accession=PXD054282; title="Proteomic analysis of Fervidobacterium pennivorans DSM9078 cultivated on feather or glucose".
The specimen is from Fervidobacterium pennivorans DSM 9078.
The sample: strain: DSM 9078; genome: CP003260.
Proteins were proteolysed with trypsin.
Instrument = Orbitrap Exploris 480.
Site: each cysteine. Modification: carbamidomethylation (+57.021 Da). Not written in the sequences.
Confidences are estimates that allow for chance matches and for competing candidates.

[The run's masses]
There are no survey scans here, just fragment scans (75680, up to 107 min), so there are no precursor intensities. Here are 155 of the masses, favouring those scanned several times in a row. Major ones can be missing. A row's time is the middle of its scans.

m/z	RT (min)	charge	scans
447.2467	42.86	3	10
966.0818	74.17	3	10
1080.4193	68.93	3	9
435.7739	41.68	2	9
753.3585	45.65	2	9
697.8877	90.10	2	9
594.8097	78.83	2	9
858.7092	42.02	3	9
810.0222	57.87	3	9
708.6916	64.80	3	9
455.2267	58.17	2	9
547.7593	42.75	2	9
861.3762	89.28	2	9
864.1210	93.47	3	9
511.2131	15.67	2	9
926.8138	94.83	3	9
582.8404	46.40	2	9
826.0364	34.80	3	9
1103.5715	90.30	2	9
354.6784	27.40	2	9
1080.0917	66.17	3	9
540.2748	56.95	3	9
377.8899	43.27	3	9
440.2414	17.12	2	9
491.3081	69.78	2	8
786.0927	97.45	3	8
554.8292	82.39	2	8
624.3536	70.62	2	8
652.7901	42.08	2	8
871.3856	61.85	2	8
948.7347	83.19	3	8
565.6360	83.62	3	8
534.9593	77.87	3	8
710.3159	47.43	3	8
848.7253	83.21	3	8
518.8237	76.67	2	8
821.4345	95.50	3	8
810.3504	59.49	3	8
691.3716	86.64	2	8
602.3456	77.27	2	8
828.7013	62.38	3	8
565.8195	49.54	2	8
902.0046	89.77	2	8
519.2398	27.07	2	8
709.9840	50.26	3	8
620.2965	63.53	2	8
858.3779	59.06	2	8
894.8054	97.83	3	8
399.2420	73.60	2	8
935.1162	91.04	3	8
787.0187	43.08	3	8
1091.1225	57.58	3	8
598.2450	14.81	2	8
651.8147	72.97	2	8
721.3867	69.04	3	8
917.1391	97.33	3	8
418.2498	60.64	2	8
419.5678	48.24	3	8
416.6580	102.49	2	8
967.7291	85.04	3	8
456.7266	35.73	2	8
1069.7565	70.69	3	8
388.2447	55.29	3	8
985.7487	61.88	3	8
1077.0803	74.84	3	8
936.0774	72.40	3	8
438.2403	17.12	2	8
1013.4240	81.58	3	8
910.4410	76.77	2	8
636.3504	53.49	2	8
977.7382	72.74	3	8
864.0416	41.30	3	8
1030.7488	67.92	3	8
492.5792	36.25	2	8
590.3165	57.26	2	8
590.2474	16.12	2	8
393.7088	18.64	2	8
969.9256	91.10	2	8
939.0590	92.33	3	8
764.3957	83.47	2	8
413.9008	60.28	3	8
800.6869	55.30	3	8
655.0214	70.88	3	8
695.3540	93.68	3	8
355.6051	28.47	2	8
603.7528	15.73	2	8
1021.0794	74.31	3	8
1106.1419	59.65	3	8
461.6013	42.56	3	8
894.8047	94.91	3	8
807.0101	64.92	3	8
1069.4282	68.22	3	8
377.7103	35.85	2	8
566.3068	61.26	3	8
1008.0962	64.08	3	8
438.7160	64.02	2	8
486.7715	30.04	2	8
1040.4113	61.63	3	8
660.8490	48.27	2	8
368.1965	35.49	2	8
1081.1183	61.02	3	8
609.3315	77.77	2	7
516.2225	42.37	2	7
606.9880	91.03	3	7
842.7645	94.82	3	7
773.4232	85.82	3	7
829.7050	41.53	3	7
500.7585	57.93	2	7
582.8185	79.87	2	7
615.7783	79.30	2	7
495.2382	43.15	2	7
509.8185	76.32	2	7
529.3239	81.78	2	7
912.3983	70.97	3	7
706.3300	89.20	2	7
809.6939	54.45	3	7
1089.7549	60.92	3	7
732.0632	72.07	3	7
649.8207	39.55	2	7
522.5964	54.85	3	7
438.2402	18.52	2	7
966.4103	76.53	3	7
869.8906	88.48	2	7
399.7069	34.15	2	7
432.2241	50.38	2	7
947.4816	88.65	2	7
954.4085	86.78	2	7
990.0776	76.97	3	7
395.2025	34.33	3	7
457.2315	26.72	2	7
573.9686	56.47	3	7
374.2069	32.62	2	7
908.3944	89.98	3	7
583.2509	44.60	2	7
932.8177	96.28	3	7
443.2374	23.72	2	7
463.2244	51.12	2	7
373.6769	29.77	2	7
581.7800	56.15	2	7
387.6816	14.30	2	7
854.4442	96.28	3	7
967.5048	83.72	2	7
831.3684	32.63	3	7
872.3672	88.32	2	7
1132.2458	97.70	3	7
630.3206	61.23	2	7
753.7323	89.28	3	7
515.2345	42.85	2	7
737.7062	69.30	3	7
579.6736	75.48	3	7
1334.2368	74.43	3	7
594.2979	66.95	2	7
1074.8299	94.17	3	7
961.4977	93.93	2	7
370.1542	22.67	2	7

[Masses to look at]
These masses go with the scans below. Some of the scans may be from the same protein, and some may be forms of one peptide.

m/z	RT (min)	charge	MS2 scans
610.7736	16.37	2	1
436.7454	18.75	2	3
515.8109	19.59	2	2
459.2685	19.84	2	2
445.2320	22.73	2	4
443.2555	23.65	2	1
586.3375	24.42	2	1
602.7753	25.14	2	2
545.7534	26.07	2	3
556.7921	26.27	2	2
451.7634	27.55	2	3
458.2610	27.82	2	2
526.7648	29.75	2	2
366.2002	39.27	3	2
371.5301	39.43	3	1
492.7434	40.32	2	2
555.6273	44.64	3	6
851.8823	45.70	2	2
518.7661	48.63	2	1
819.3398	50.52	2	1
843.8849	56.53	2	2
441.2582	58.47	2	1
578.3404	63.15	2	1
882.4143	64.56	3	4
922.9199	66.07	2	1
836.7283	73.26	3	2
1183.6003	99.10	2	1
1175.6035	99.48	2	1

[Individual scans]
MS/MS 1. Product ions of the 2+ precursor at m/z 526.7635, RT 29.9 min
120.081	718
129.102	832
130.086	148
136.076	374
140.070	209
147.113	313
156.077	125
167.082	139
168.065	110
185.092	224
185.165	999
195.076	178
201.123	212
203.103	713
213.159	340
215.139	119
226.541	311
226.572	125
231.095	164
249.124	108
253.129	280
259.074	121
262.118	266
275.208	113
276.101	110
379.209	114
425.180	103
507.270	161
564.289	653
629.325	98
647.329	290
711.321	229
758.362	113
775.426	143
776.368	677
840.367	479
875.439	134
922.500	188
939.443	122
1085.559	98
Peak annotations: 120.081 -> F immonium; 185.165 -> a2; 213.159 -> b2; 379.209 -> y3; 507.270 -> y5; 564.289 -> y6; 647.329 -> y7-CH4SO; 711.321 -> y7; 776.368 -> y8-CH4SO; 840.367 -> y8; 875.439 -> y9-CH4SO; 939.443 -> y9
Top hit: IVEM(+15.99)GGAGRF - 0.99

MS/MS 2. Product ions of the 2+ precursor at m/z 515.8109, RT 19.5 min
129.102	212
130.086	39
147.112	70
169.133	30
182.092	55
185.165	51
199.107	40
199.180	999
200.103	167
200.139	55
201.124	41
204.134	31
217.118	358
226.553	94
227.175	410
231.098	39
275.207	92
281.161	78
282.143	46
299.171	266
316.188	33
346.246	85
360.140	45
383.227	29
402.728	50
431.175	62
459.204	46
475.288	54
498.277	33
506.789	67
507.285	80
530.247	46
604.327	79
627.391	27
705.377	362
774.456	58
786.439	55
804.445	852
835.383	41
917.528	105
Peak annotations: 129.102 -> y1-H2O; 130.086 -> y1-NH3; 147.112 -> y1; 199.180 -> a2; 200.139 -> int. AK; 201.124 -> int. VT; 227.175 -> b2; 231.098 -> int. TE; 275.207 -> y2; 346.246 -> y3; 360.140 -> int. TEE; 402.728 -> y7 2+; 431.175 -> int. TEEA; 475.288 -> y4; 604.327 -> y5; 705.377 -> y6; 786.439 -> y7-H2O; 804.445 -> y7; 917.528 -> y8
Top hit: LIVTEEAKK - 0.99

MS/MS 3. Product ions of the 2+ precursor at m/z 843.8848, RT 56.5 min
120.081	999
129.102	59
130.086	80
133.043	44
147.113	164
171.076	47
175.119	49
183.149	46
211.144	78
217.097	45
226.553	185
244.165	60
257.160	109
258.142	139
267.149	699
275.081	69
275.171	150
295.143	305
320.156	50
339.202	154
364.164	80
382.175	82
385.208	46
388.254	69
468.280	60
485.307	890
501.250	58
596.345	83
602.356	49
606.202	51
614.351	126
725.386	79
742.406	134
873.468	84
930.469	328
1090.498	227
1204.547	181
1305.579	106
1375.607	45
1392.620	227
Peak annotations: 120.081 -> F immonium; 129.102 -> y1-H2O; 130.086 -> y1-NH3; 133.043 -> C(cam) immonium; 147.113 -> y1; 183.149 -> int. PL-CO; 211.144 -> int. PL; 257.160 -> y2-H2O; 258.142 -> y2-NH3; 267.149 -> a2; 275.081 -> int. NC; 275.171 -> y2; 295.143 -> b2; 339.202 -> int. PLQ; 364.164 -> b3-H2O; 382.175 -> b3; 388.254 -> y3; 468.280 -> y4-NH3; 485.307 -> y4; 614.351 -> y5; 725.386 -> y6-NH3; 742.406 -> y6; 930.469 -> y8; 1090.498 -> y9; 1204.547 -> y10; 1305.579 -> y11; 1392.620 -> y12
Top hit: FFSTNCGMQEPLQK - 0.99

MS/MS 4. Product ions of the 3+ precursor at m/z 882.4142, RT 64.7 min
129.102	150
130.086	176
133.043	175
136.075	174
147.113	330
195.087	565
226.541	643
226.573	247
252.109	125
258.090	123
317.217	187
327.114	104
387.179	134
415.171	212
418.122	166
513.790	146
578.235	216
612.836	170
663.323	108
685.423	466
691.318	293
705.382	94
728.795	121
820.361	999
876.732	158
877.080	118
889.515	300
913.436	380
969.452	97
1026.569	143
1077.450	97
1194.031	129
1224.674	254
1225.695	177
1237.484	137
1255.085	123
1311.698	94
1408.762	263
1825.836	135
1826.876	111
Peak annotations: 129.102 -> y1-H2O; 130.086 -> y1-NH3; 133.043 -> C(cam) immonium; 136.075 -> Y immonium; 147.113 -> y1; 195.087 -> b2; 252.109 -> b3; 258.090 -> int. PC; 317.217 -> y3; 387.179 -> a4; 415.171 -> b4; 418.122 -> int. PCC; 513.790 -> y10 2+; 578.235 -> b5; 612.836 -> y12 2+; 663.323 -> a6; 685.423 -> y7; 691.318 -> b6; 820.361 -> b7; 876.732 -> prec-NH3 3+; 889.515 -> y9; 913.436 -> y17 2+; 969.452 -> y18-NH3 2+; 1026.569 -> y10; 1077.450 -> b9; 1224.674 -> y12; 1237.484 -> b10; 1311.698 -> y13; 1408.762 -> y14
Top hit: HGGYYLEPCCPSPTHGFPGTLGIK - 0.99

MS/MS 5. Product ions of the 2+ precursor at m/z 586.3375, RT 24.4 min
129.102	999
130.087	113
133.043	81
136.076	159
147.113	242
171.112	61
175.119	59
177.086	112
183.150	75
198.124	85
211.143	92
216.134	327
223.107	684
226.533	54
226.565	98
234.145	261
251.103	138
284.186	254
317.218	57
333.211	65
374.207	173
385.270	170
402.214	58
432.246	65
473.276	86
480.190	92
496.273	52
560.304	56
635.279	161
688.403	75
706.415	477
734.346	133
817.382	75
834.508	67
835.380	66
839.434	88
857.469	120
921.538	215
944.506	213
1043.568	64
Peak annotations: 129.102 -> y1-H2O; 130.087 -> y1-NH3; 147.113 -> y1; 211.143 -> b2-NH3; 317.218 -> y3; 432.246 -> y4; 496.273 -> b5-NH3; 857.469 -> y8; 944.506 -> y9; 1043.568 -> y10
Top hit: KVSPTNLN(+0.98)GIK - 0.95

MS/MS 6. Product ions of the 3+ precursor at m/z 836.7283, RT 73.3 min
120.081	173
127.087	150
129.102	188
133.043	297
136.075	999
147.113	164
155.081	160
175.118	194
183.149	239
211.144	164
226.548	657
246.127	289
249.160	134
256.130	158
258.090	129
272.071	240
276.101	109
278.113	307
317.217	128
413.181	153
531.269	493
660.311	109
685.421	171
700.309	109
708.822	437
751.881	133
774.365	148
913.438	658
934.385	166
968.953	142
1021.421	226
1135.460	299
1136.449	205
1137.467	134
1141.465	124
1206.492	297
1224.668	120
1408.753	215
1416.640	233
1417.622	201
Compared with scan 4, the neutral mass is about 137.06 Da lighter. Shared peaks include scan 4's y1, y3, y7, y12, y14 and y17 2+. Shifted by that mass: scan 4's b4 to 278.113 (b3 here).
Peak annotations: 120.081 -> F immonium; 129.102 -> y1-H2O; 133.043 -> C(cam) immonium; 136.075 -> Y immonium; 147.113 -> y1; 256.130 -> int. PGT; 278.113 -> b3; 317.217 -> y3; 685.421 -> y7; 913.438 -> y17 2+; 968.953 -> y18-H2O 2+; 1224.668 -> y12; 1408.753 -> y14
Top hit: GGYYLEPCCPSPTHGFPGTLGIK - 0.90

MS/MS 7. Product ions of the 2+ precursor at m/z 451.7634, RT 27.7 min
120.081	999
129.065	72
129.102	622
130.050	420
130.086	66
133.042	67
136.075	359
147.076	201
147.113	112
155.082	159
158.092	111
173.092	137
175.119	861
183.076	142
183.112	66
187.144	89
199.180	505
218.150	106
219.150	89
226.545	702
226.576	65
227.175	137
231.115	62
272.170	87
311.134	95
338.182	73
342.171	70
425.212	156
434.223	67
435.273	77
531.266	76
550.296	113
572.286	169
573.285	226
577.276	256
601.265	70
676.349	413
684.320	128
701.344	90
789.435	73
Against scan 2, this peptide measures about 128.09 Da lighter. Shared peaks include scan 2's b2 and y1. Moved by the same mass: scan 2's y3 to 218.150 (y2 here), y6 to 577.276 (y5 here), y7 to 676.349 (y6 here), y8 to 789.435 (y7 here).
Peak annotations: 129.102 -> y1-H2O; 130.086 -> y1-NH3; 147.113 -> y1; 199.180 -> a2; 218.150 -> y2; 227.175 -> b2; 577.276 -> y5; 676.349 -> y6; 789.435 -> y7
Top hit: LIVTEEAK - 0.99

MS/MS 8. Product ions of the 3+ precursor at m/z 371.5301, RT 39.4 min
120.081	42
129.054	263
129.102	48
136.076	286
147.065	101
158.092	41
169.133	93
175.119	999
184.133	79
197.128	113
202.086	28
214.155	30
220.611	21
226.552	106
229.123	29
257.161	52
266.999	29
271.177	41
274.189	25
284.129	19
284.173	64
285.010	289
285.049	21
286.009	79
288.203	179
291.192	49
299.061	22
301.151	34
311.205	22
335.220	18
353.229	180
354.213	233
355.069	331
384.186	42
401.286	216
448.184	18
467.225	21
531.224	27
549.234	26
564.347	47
Peak annotations: 136.076 -> Y immonium; 158.092 -> y1-NH3; 175.119 -> y1; 271.177 -> y2-NH3; 288.203 -> y2; 301.151 -> b3; 384.186 -> b4-CH4SO; 401.286 -> y3; 448.184 -> b4; 531.224 -> b5-H2O; 549.234 -> b5; 564.347 -> y4
Top hit: KGDM(+15.99)TYILR - 0.99

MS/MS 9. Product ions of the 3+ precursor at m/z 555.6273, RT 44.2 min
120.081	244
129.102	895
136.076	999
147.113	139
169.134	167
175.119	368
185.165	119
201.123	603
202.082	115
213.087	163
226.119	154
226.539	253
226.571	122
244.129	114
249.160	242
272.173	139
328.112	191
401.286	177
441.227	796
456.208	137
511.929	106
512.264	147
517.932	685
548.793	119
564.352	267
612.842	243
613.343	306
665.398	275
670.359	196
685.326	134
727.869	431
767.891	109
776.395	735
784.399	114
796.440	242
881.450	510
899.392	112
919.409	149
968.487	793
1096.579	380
Relative to scan 8, this peptide measures about 552.29 Da heavier. Recurring here: that scan's y1, y3 and y4.
Peak annotations: 136.076 -> Y immonium; 175.119 -> y1; 213.087 -> int. PD; 244.129 -> int. DK; 328.112 -> int. PDD; 401.286 -> y3; 456.208 -> int. PDDK; 517.932 -> y13 3+; 548.793 -> y9 2+; 564.352 -> y4; 612.842 -> y10 2+; 613.343 -> y10 2+ iso1; 665.398 -> y5; 670.359 -> y11 2+; 727.869 -> y12 2+; 776.395 -> y13 2+; 796.440 -> y6; 968.487 -> y8; 1096.579 -> y9
Top hit: IPDDKKGDMTYILR - 0.99

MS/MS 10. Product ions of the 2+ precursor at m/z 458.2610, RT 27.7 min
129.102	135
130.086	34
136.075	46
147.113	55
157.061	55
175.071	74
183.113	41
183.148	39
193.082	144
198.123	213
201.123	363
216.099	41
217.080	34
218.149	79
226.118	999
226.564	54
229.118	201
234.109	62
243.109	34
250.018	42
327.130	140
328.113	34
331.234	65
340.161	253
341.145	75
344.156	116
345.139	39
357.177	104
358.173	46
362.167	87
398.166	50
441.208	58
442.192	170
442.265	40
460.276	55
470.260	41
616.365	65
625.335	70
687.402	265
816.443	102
Peak annotations: 129.102 -> y1-H2O; 130.086 -> y1-NH3; 147.113 -> y1; 201.123 -> a2; 218.149 -> y2; 229.118 -> b2; 331.234 -> y3; 357.177 -> b4; 442.265 -> y4-H2O; 460.276 -> y4; 616.365 -> y6; 687.402 -> y7; 816.443 -> y8
Top hit: VEAGVEIAK - 0.99

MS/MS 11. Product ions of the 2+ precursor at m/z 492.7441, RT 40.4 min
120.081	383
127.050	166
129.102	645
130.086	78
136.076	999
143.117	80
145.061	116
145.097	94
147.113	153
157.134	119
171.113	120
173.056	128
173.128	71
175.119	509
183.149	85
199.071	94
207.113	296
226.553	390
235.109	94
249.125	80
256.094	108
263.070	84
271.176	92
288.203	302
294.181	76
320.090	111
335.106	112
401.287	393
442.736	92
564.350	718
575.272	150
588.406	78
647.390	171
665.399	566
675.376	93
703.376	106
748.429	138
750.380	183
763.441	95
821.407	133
Compared with scan 8, this peptide measures about 128.09 Da lighter. Shared peaks include scan 8's y1, y2, y3 and y4. Moved by the same mass: that scan's b3 to 173.056 (b2 here), b4 to 320.090 (b3 here).
Peak annotations: 136.076 -> Y immonium; 145.061 -> a2; 173.056 -> b2; 175.119 -> y1; 256.094 -> b3-CH4SO; 263.070 -> int. DM(+15.99); 271.176 -> y2-NH3; 288.203 -> y2; 320.090 -> b3; 401.287 -> y3; 564.350 -> y4; 647.390 -> y5-H2O; 665.399 -> y5; 748.429 -> y6-CH4SO
Top hit: GDM(+15.99)TYILR - 0.99

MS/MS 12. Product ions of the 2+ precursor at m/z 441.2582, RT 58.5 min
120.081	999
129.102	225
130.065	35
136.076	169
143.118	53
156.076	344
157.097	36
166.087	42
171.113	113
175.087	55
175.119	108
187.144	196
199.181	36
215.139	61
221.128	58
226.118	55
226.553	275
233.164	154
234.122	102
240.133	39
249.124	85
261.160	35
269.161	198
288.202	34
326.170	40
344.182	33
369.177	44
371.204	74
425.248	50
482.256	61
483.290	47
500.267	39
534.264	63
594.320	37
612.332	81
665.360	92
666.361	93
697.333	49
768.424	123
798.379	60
Peak annotations: 143.118 -> a2; 156.076 -> y1; 171.113 -> b2; 269.161 -> y2; 326.170 -> int. ETI-H2O; 344.182 -> int. ETI; 482.256 -> b5-H2O; 483.290 -> y4; 500.267 -> b5; 594.320 -> y5-H2O; 612.332 -> y5; 768.424 -> y7
Top hit: LGVETIIH - 0.99

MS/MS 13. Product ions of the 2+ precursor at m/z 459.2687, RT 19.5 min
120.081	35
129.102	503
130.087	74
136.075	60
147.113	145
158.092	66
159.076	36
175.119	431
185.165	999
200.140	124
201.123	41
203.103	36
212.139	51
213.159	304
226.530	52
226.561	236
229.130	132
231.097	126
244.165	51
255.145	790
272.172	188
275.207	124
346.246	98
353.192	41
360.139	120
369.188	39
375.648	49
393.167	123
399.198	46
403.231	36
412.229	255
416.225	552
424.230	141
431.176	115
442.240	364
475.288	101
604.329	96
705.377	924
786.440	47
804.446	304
Compared with scan 2, the neutral mass is about 113.08 Da lighter. The peaks in common include scan 2's y1, y2, y3, y4, y5, y6 and y7.
Peak annotations: 129.102 -> y1-H2O; 130.087 -> y1-NH3; 147.113 -> y1; 185.165 -> a2; 200.140 -> int. AK; 201.123 -> int. VT; 203.103 -> int. TE-CO; 213.159 -> b2; 231.097 -> int. TE; 275.207 -> y2; 346.246 -> y3; 353.192 -> y6 2+; 360.139 -> int. TEE; 431.176 -> int. TEEA; 475.288 -> y4; 604.329 -> y5; 705.377 -> y6; 786.440 -> y7-H2O; 804.446 -> y7
Top hit: IVTEEAKK - 0.99

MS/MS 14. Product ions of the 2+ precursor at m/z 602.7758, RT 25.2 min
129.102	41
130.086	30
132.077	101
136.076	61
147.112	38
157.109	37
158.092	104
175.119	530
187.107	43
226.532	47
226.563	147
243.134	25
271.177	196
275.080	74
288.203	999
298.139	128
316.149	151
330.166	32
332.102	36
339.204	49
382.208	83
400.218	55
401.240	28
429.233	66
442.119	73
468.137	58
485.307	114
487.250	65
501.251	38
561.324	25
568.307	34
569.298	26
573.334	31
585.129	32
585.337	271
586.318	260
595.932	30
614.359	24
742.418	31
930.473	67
Compared with scan 3, this peptide measures about 482.22 Da lighter. The peaks in common include scan 3's y1, y4 and y8.
Peak annotations: 129.102 -> y1-H2O; 130.086 -> y1-NH3; 147.112 -> y1; 275.080 -> b2; 332.102 -> b3; 485.307 -> y4; 930.473 -> y8
Top hit: NCGMQEPLQK - 0.90

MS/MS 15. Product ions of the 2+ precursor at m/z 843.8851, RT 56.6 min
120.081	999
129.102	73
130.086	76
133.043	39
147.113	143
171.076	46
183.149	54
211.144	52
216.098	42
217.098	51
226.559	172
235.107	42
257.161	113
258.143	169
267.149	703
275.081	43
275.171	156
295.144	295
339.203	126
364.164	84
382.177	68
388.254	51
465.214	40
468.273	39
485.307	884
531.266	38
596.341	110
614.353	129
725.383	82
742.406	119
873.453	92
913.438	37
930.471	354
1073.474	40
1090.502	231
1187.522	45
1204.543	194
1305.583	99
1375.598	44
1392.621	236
The same precursor as scan 3 and at about the same time. The peaks in common include that scan's y4, y5, y6, y8, y9, y10, y11 and y12.
Peak annotations: 120.081 -> F immonium; 129.102 -> y1-H2O; 130.086 -> y1-NH3; 133.043 -> C(cam) immonium; 147.113 -> y1; 183.149 -> int. PL-CO; 211.144 -> int. PL; 216.098 -> int. TN; 217.098 -> int. FS-H2O; 235.107 -> int. FS; 257.161 -> y2-H2O; 258.143 -> y2-NH3; 267.149 -> a2; 275.081 -> int. NC; 275.171 -> y2; 295.144 -> b2; 339.203 -> int. PLQ; 364.164 -> b3-H2O; 382.177 -> b3; 388.254 -> y3; 465.214 -> b4-H2O; 485.307 -> y4; 596.341 -> y5-H2O; 614.353 -> y5; 725.383 -> y6-NH3; 742.406 -> y6; 873.453 -> y7; 913.438 -> y8-NH3; 930.471 -> y8; 1073.474 -> y9-NH3; 1090.502 -> y9; 1187.522 -> y10-NH3; 1204.543 -> y10; 1305.583 -> y11; 1375.598 -> y12-NH3; 1392.621 -> y12
Top hit: FFSTNCGMQEPLQK - 0.99

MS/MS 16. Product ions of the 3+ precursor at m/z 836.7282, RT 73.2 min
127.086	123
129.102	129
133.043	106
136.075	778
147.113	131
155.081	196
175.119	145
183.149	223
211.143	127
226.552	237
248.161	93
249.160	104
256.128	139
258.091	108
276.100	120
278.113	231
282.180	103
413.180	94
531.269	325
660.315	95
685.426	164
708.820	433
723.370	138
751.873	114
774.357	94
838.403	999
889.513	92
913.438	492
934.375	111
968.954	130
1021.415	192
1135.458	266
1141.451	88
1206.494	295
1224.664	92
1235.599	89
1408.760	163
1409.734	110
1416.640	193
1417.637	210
The same precursor as scan 6 and at about the same time. Recurring here: scan 6's b3, y1, y7, y12, y14 and y17 2+.
Peak annotations: 129.102 -> y1-H2O; 133.043 -> C(cam) immonium; 136.075 -> Y immonium; 147.113 -> y1; 256.128 -> int. PGT; 278.113 -> b3; 685.426 -> y7; 889.513 -> y9; 913.438 -> y17 2+; 968.954 -> y18-H2O 2+; 1224.664 -> y12; 1408.760 -> y14
Top hit: GGYYLEPCCPSPTHGFPGTLGIK - 0.90

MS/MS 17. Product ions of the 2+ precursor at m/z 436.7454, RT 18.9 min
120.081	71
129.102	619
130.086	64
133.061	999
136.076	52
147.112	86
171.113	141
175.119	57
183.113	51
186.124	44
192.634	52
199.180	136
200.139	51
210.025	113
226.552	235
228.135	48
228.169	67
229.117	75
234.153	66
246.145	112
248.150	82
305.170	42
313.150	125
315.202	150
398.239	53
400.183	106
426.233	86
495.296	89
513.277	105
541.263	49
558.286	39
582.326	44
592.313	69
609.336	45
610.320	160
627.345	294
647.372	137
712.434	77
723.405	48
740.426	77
Peak annotations: 133.061 -> y1; 228.135 -> y2-H2O; 228.169 -> b2; 229.117 -> y2-NH3; 246.145 -> y2; 248.150 -> b5-H2O 2+; 305.170 -> b6-H2O 2+; 313.150 -> int. PTN; 315.202 -> b3; 400.183 -> int. SPTN; 426.233 -> int. PTNL; 495.296 -> b5-H2O; 541.263 -> y5-NH3; 558.286 -> y5; 609.336 -> b6-H2O; 610.320 -> b6-NH3; 627.345 -> b6; 712.434 -> a7; 723.405 -> b7-NH3; 740.426 -> b7
Top hit: KVSPTNLN - 0.95

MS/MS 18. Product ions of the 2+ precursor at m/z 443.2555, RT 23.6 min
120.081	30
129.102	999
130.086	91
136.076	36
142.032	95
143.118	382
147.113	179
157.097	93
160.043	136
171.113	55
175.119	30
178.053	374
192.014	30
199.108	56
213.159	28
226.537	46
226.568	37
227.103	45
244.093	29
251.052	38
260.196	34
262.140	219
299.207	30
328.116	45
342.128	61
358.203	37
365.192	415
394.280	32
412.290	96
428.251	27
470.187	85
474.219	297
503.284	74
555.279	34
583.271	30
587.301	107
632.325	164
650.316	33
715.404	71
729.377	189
Peak annotations: 129.102 -> y1-H2O; 130.086 -> y1-NH3; 143.118 -> a2; 147.113 -> y1; 171.113 -> b2; 262.140 -> y2; 299.207 -> b3; 328.116 -> int. PDD; 358.203 -> y6 2+; 394.280 -> b4-H2O; 412.290 -> b4; 474.219 -> y4; 587.301 -> y5; 715.404 -> y6
Top hit: GIKIPDDK - 0.98

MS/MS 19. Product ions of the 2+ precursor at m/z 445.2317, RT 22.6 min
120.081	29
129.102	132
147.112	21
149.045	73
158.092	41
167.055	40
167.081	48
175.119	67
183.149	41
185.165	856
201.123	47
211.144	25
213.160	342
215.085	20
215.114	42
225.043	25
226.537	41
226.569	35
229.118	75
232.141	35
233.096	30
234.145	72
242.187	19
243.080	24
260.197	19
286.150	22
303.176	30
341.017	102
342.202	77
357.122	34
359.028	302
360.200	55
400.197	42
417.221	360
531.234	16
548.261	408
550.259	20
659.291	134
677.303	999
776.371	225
Compared with scan 1, this peptide measures about 163.06 Da lighter. The peaks in common include that scan's b2. Moved by the same mass: scan 1's y7 to 548.261 (y6 here), y8 to 677.303 (y7 here), y9 to 776.371 (y8 here).
Peak annotations: 158.092 -> y1-NH3; 175.119 -> y1; 185.165 -> a2; 201.123 -> int. VE-CO; 213.160 -> b2; 215.114 -> y2-NH3; 229.118 -> int. VE; 232.141 -> y2; 286.150 -> y3-NH3; 303.176 -> y3; 342.202 -> b3; 360.200 -> y4; 400.197 -> y5-NH3; 417.221 -> y5; 531.234 -> y6-NH3; 548.261 -> y6; 659.291 -> y7-H2O; 677.303 -> y7; 776.371 -> y8
Top hit: IVEMGGAGR - 0.99

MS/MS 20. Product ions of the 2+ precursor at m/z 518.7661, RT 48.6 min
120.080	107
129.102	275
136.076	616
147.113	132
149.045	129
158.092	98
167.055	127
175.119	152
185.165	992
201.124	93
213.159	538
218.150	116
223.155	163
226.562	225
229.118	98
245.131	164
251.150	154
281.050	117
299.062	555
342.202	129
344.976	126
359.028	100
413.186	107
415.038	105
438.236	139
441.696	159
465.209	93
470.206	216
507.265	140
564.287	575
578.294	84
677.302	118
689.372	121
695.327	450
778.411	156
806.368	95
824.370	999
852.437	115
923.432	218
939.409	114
Against scan 1, the neutral mass is about 15.99 Da lighter. Recurring here: scan 1's b2, y5 and y6. Moved by the same mass: that scan's y7 to 695.327, y8 to 824.370, y9 to 923.432.
Peak annotations: 120.080 -> F immonium; 185.165 -> a2; 201.124 -> int. VE-CO; 213.159 -> b2; 229.118 -> int. VE; 342.202 -> b3; 507.265 -> y5; 564.287 -> y6; 695.327 -> y7; 806.368 -> y8-H2O; 824.370 -> y8; 923.432 -> y9
Top hit: IVEMGGAGRF - 0.99

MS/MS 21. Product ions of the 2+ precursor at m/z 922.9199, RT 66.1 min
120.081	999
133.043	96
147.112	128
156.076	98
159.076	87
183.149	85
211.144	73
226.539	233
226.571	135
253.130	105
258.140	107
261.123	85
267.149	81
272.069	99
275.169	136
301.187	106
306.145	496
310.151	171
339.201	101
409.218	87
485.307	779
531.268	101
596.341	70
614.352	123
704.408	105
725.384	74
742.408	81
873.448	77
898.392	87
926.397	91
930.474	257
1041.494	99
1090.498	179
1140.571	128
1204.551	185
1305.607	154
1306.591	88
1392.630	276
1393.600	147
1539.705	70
Compared with scan 15, the neutral mass is about 158.07 Da heavier. The peaks in common include that scan's y5, y6, y7, y8, y9, y10, y11 and y12.
Peak annotations: 120.081 -> F immonium; 133.043 -> C(cam) immonium; 147.112 -> y1; 159.076 -> b2; 183.149 -> int. PL-CO; 211.144 -> int. PL; 258.140 -> y2-NH3; 275.169 -> y2; 306.145 -> b3; 339.201 -> int. PLQ; 485.307 -> y4; 596.341 -> y5-H2O; 614.352 -> y5; 725.384 -> y6-NH3; 742.408 -> y6; 873.448 -> y7; 930.474 -> y8; 1090.498 -> y9; 1204.551 -> y10; 1305.607 -> y11; 1392.630 -> y12; 1539.705 -> y13
Top hit: TGFFSTNCGMQEPLQK - 0.99

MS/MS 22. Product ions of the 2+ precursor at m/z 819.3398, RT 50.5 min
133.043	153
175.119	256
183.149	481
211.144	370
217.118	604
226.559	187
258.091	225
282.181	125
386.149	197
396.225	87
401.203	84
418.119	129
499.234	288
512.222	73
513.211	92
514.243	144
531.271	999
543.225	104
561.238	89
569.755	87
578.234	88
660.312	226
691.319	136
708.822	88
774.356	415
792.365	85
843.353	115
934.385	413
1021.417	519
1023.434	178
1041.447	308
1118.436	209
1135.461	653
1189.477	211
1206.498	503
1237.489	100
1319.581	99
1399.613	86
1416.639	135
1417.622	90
Relative to scan 4, the neutral mass is about 1007.56 Da lighter. Recurring here: scan 4's b5 and b6. Shifted by that mass: that scan's y12 to 217.118 (y2 here), y14 to 401.203 (y4 here).
Peak annotations: 133.043 -> C(cam) immonium; 217.118 -> y2; 401.203 -> y4; 543.225 -> y5-H2O; 561.238 -> y5; 578.234 -> b5; 691.319 -> b6
Top hit: HGGYYLEPCCPSPT - 0.90

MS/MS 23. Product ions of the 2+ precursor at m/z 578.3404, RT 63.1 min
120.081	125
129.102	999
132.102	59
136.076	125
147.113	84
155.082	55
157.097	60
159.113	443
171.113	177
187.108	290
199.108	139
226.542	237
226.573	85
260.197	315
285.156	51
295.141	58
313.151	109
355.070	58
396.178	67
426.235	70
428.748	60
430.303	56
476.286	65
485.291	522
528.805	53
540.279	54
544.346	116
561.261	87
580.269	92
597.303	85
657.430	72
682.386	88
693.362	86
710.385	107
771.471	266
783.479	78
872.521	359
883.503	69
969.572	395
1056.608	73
Peak annotations: 132.102 -> y1; 159.113 -> a2; 171.113 -> int. GI; 187.108 -> b2; 199.108 -> int. PT; 260.197 -> y2; 285.156 -> int. LNG; 295.141 -> int. PTN-H2O; 313.151 -> int. PTN; 426.235 -> int. PTNL; 430.303 -> y4; 476.286 -> y9-H2O 2+; 485.291 -> y9 2+; 528.805 -> y10 2+; 540.279 -> int. PTNLN; 544.346 -> y5; 597.303 -> int. PTNLNG; 657.430 -> y6; 771.471 -> y7; 872.521 -> y8; 969.572 -> y9; 1056.608 -> y10
Top hit: VSPTNLNGIKL - 0.99

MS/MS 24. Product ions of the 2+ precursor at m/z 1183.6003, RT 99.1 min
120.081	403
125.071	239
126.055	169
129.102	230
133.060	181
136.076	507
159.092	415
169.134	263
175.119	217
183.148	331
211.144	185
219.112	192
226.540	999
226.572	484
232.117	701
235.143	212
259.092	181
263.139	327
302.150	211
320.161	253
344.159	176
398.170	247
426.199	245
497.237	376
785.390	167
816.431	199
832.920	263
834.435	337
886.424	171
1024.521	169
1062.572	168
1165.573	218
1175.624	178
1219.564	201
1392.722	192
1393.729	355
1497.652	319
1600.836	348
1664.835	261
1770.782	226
Peak annotations: 120.081 -> F immonium; 129.102 -> y1-H2O; 159.092 -> W immonium; 219.112 -> b2; 302.150 -> b3-H2O; 320.161 -> b3; 816.431 -> y8; 832.920 -> y15 2+; 1062.572 -> y10; 1600.836 -> y15-CH4SO; 1664.835 -> y15
Top hit: FATWPVPMNM(+15.99)LFVEAGVEIAK - 0.55 / FATWPVPM(+15.99)NMLFVEAGVEIAK - 0.35

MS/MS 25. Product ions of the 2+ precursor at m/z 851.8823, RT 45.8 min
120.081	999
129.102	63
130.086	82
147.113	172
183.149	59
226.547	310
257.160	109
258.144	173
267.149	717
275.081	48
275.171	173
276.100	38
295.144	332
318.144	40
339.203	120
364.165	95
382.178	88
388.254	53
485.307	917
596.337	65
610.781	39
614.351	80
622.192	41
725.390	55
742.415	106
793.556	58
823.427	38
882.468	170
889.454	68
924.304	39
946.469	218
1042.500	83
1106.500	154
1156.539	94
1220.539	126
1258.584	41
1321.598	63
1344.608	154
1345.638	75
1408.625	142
Relative to scan 15, this peptide measures about 15.99 Da heavier. Shared peaks include scan 15's b2, b3, y1, y2, y3, y4, y5 and y6. Shifted by that mass: scan 15's y7 to 889.454, y8 to 946.469, y9 to 1106.500, y10 to 1220.539, y11 to 1321.598.
Peak annotations: 120.081 -> F immonium; 129.102 -> y1-H2O; 130.086 -> y1-NH3; 147.113 -> y1; 257.160 -> y2-H2O; 258.144 -> y2-NH3; 267.149 -> a2; 275.081 -> int. NC; 275.171 -> y2; 276.100 -> int. M(+15.99)Q; 295.144 -> b2; 339.203 -> int. PLQ; 364.165 -> b3-H2O; 382.178 -> b3; 388.254 -> y3; 485.307 -> y4; 596.337 -> y5-H2O; 610.781 -> y10 2+; 614.351 -> y5; 725.390 -> y6-NH3; 742.415 -> y6; 882.468 -> y8-CH4SO; 889.454 -> y7; 946.469 -> y8; 1042.500 -> y9-CH4SO; 1106.500 -> y9; 1156.539 -> y10-CH4SO; 1220.539 -> y10; 1321.598 -> y11; 1408.625 -> y12
Top hit: FFSTNCGM(+15.99)QEPLQK - 0.99

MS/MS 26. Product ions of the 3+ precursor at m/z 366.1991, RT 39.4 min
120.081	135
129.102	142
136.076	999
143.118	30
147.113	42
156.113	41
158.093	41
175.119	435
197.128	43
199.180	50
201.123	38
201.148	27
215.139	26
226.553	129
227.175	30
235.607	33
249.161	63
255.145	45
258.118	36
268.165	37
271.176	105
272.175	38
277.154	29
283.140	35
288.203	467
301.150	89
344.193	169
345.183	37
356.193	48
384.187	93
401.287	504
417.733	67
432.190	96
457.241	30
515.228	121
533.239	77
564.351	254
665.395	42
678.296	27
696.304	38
Compared with scan 8, the neutral mass is about 15.99 Da lighter. Recurring here: scan 8's b3, y1, y2, y3 and y4. Shifted by that mass: that scan's b4 to 432.190, b5 to 533.239.
Peak annotations: 136.076 -> Y immonium; 158.093 -> y1-NH3; 175.119 -> y1; 199.180 -> int. IL-CO; 201.148 -> y3 2+; 227.175 -> int. IL; 249.161 -> int. YI-CO; 258.118 -> b5-H2O 2+; 271.176 -> y2-NH3; 277.154 -> int. YI; 283.140 -> b3-H2O; 288.203 -> y2; 301.150 -> b3; 401.287 -> y3; 432.190 -> b4; 515.228 -> b5-H2O; 533.239 -> b5; 564.351 -> y4; 665.395 -> y5; 678.296 -> b6-H2O; 696.304 -> b6
Top hit: KGDMTYILR - 0.99

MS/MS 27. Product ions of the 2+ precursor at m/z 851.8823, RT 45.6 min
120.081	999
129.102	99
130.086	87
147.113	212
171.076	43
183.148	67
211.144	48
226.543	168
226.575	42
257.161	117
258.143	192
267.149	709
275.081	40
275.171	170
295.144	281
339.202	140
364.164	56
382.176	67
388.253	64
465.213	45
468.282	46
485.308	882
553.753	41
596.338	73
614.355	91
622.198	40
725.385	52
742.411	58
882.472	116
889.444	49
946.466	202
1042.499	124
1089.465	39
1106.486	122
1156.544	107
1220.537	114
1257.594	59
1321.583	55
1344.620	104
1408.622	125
Same precursor as scan 25 and at about the same time. Shared peaks include scan 25's y5, y6, y7, y8, y9, y10, y11 and y12.
Peak annotations: 120.081 -> F immonium; 129.102 -> y1-H2O; 130.086 -> y1-NH3; 147.113 -> y1; 183.148 -> int. PL-CO; 211.144 -> int. PL; 257.161 -> y2-H2O; 258.143 -> y2-NH3; 267.149 -> a2; 275.081 -> int. NC; 275.171 -> y2; 295.144 -> b2; 339.202 -> int. PLQ; 364.164 -> b3-H2O; 382.176 -> b3; 388.253 -> y3; 465.213 -> b4-H2O; 468.282 -> y4-NH3; 485.308 -> y4; 553.753 -> y9 2+; 596.338 -> y5-H2O; 614.355 -> y5; 725.385 -> y6-NH3; 742.411 -> y6; 882.472 -> y8-CH4SO; 889.444 -> y7; 946.466 -> y8; 1042.499 -> y9-CH4SO; 1089.465 -> y9-NH3; 1106.486 -> y9; 1156.544 -> y10-CH4SO; 1220.537 -> y10; 1257.594 -> y11-CH4SO; 1321.583 -> y11; 1344.620 -> y12-CH4SO; 1408.622 -> y12
Top hit: FFSTNCGM(+15.99)QEPLQK - 0.99

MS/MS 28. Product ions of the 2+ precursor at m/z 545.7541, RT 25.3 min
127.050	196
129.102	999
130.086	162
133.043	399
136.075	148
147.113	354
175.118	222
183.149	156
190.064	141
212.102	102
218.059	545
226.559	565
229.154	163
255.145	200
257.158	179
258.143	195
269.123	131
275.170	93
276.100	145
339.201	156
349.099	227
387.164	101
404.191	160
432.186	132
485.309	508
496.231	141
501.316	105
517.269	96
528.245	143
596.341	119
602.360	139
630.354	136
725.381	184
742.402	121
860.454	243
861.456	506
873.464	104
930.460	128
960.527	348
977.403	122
Compared with scan 14, the neutral mass is about 114.04 Da lighter. Shared peaks include scan 14's y1, y4 and y8. Moved by the same mass: scan 14's b3 to 218.059 (b2 here).
Peak annotations: 129.102 -> y1-H2O; 130.086 -> y1-NH3; 133.043 -> a1; 147.113 -> y1; 190.064 -> a2; 218.059 -> b2; 258.143 -> y2-NH3; 275.170 -> y2; 339.201 -> int. PLQ; 349.099 -> b3; 485.309 -> y4; 596.341 -> y5-H2O; 725.381 -> y6-NH3; 742.402 -> y6; 873.464 -> y7; 930.460 -> y8
Top hit: CGMQEPLQK - 0.99

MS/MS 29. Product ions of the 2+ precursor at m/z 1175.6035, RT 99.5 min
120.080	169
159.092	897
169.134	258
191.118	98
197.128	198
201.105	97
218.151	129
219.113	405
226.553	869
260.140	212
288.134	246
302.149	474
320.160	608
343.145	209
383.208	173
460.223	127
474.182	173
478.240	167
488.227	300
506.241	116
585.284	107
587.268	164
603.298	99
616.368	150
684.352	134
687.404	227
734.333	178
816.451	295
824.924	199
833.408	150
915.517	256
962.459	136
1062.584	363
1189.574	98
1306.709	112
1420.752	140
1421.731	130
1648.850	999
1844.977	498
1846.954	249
Relative to scan 10, this peptide measures about 1434.68 Da heavier. The peaks in common include that scan's y2, y6, y7 and y8.
Peak annotations: 120.080 -> F immonium; 159.092 -> W immonium; 169.134 -> int. PV-CO; 191.118 -> a2; 197.128 -> int. PV; 201.105 -> b2-H2O; 218.151 -> y2; 219.113 -> b2; 260.140 -> int. TW-CO; 288.134 -> int. TW; 302.149 -> b3-H2O; 320.160 -> b3; 343.145 -> int. PMN; 383.208 -> int. WPV; 474.182 -> int. PMNM; 488.227 -> b4-H2O; 506.241 -> b4; 585.284 -> b5-H2O; 587.268 -> int. PMNML; 603.298 -> b5; 616.368 -> y6; 684.352 -> b6-H2O; 687.404 -> y7; 816.451 -> y8; 824.924 -> y15 2+; 915.517 -> y9; 1062.584 -> y10; 1306.709 -> y12; 1420.752 -> y13; 1648.850 -> y15; 1844.977 -> y17
Top hit: FATWPVPMNMLFVEAGVEIAK - 0.99

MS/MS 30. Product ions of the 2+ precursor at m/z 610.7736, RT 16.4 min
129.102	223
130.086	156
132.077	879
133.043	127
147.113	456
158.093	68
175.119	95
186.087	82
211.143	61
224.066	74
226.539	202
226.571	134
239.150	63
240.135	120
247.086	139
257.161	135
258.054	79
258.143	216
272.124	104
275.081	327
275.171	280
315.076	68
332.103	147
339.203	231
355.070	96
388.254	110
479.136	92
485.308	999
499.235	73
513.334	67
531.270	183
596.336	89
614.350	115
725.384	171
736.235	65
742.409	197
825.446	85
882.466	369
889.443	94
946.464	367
Compared with scan 14, this peptide measures about 16.00 Da heavier. Shared peaks include scan 14's b2, b3, y1 and y4. Shifted by that mass: scan 14's y8 to 946.464.
Peak annotations: 129.102 -> y1-H2O; 130.086 -> y1-NH3; 133.043 -> C(cam) immonium; 147.113 -> y1; 211.143 -> int. PL; 247.086 -> a2; 257.161 -> y2-H2O; 258.054 -> b2-NH3; 258.143 -> y2-NH3; 275.081 -> b2; 275.171 -> y2; 315.076 -> b3-NH3; 332.103 -> b3; 339.203 -> int. PLQ; 388.254 -> y3; 479.136 -> b4; 485.308 -> y4; 596.336 -> y5-H2O; 614.350 -> y5; 725.384 -> y6-NH3; 736.235 -> b6; 742.409 -> y6; 825.446 -> y7-CH4SO; 882.466 -> y8-CH4SO; 889.443 -> y7; 946.464 -> y8
Top hit: NCGM(+15.99)QEPLQK - 0.99

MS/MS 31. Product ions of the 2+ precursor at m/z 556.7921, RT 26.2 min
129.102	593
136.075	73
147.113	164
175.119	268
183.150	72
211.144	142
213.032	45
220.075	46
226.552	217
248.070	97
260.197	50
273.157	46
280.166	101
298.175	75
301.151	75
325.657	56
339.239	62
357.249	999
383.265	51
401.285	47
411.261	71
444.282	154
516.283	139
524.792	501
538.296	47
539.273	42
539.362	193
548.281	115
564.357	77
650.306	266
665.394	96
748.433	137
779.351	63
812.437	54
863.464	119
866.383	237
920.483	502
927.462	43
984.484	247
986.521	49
The same neutral mass as scan 8, at another charge, but 13 min earlier. Shared peaks include that scan's b3, y1, y3 and y4.
Peak annotations: 136.075 -> Y immonium; 175.119 -> y1; 273.157 -> a3; 301.151 -> b3; 401.285 -> y3; 524.792 -> prec-CH4SO 2+; 548.281 -> prec-NH3 2+; 564.357 -> y4; 665.394 -> y5; 748.433 -> y6-CH4SO; 812.437 -> y6; 863.464 -> y7-CH4SO; 920.483 -> y8-CH4SO; 927.462 -> y7; 984.484 -> y8
Top hit: KGDM(+15.99)TYILR - 0.99

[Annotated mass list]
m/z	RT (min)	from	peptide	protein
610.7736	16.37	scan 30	NCGM(+15.99)QEPLQK	DUF3798 domain-containing protein (H9UE05)
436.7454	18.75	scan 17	KVSPTNLN	DUF3798 domain-containing protein (H9UE05)
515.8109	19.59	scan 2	LIVTEEAKK	DUF3798 domain-containing protein (H9UE05)
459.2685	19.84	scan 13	IVTEEAKK	DUF3798 domain-containing protein (H9UE05)
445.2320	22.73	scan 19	IVEMGGAGR	DUF3798 domain-containing protein (H9UE05)
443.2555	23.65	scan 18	GIKIPDDK	DUF3798 domain-containing protein (H9UE05)
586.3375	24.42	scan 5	KVSPTNLN(+0.98)GIK	DUF3798 domain-containing protein (H9UE05)
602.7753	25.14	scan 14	NCGMQEPLQK	DUF3798 domain-containing protein (H9UE05)
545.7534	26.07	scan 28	CGMQEPLQK	DUF3798 domain-containing protein (H9UE05)
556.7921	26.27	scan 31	KGDM(+15.99)TYILR	DUF3798 domain-containing protein (H9UE05)
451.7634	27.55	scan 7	LIVTEEAK	DUF3798 domain-containing protein (H9UE05)
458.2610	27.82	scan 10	VEAGVEIAK	DUF3798 domain-containing protein (H9UE05)
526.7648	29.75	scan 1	IVEM(+15.99)GGAGRF	DUF3798 domain-containing protein (H9UE05)
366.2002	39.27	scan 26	KGDMTYILR	DUF3798 domain-containing protein (H9UE05)
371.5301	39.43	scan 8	KGDM(+15.99)TYILR	DUF3798 domain-containing protein (H9UE05)
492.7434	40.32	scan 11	GDM(+15.99)TYILR	DUF3798 domain-containing protein (H9UE05)
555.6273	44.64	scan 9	IPDDKKGDMTYILR	DUF3798 domain-containing protein (H9UE05)
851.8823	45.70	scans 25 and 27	FFSTNCGM(+15.99)QEPLQK	DUF3798 domain-containing protein (H9UE05)
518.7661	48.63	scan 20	IVEMGGAGRF	DUF3798 domain-containing protein (H9UE05)
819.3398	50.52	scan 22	HGGYYLEPCCPSPT	DUF3798 domain-containing protein (H9UE05)
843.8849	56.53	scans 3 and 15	FFSTNCGMQEPLQK	DUF3798 domain-containing protein (H9UE05)
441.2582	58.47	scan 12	LGVETIIH	DUF3798 domain-containing protein (H9UE05)
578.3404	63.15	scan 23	VSPTNLNGIKL	DUF3798 domain-containing protein (H9UE05)
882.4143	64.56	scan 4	HGGYYLEPCCPSPTHGFPGTLGIK	DUF3798 domain-containing protein (H9UE05)
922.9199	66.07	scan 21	TGFFSTNCGMQEPLQK	DUF3798 domain-containing protein (H9UE05)
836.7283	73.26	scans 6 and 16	GGYYLEPCCPSPTHGFPGTLGIK	DUF3798 domain-containing protein (H9UE05)
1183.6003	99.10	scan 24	FATWPVPMNM(+15.99)LFVEAGVEIAK (site uncertain)	DUF3798 domain-containing protein (H9UE05)
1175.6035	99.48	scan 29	FATWPVPMNMLFVEAGVEIAK	DUF3798 domain-containing protein (H9UE05)

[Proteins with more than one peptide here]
- Scans 1, 2, 3, 4, 5, 6, 7, 8, 9, 10, 11, 12, 13, 14, 15, 16, 17, 18, 19, 20, 21, 22, 23, 24, 25, 26, 27, 28, 29, 30 and 31: 22 peptides of DUF3798 domain-containing protein (Ferpe_1690, H9UE05). These scans cover residues 148-155, 221-236, 241-278, 284-313 and 319-338 of its 371 residues.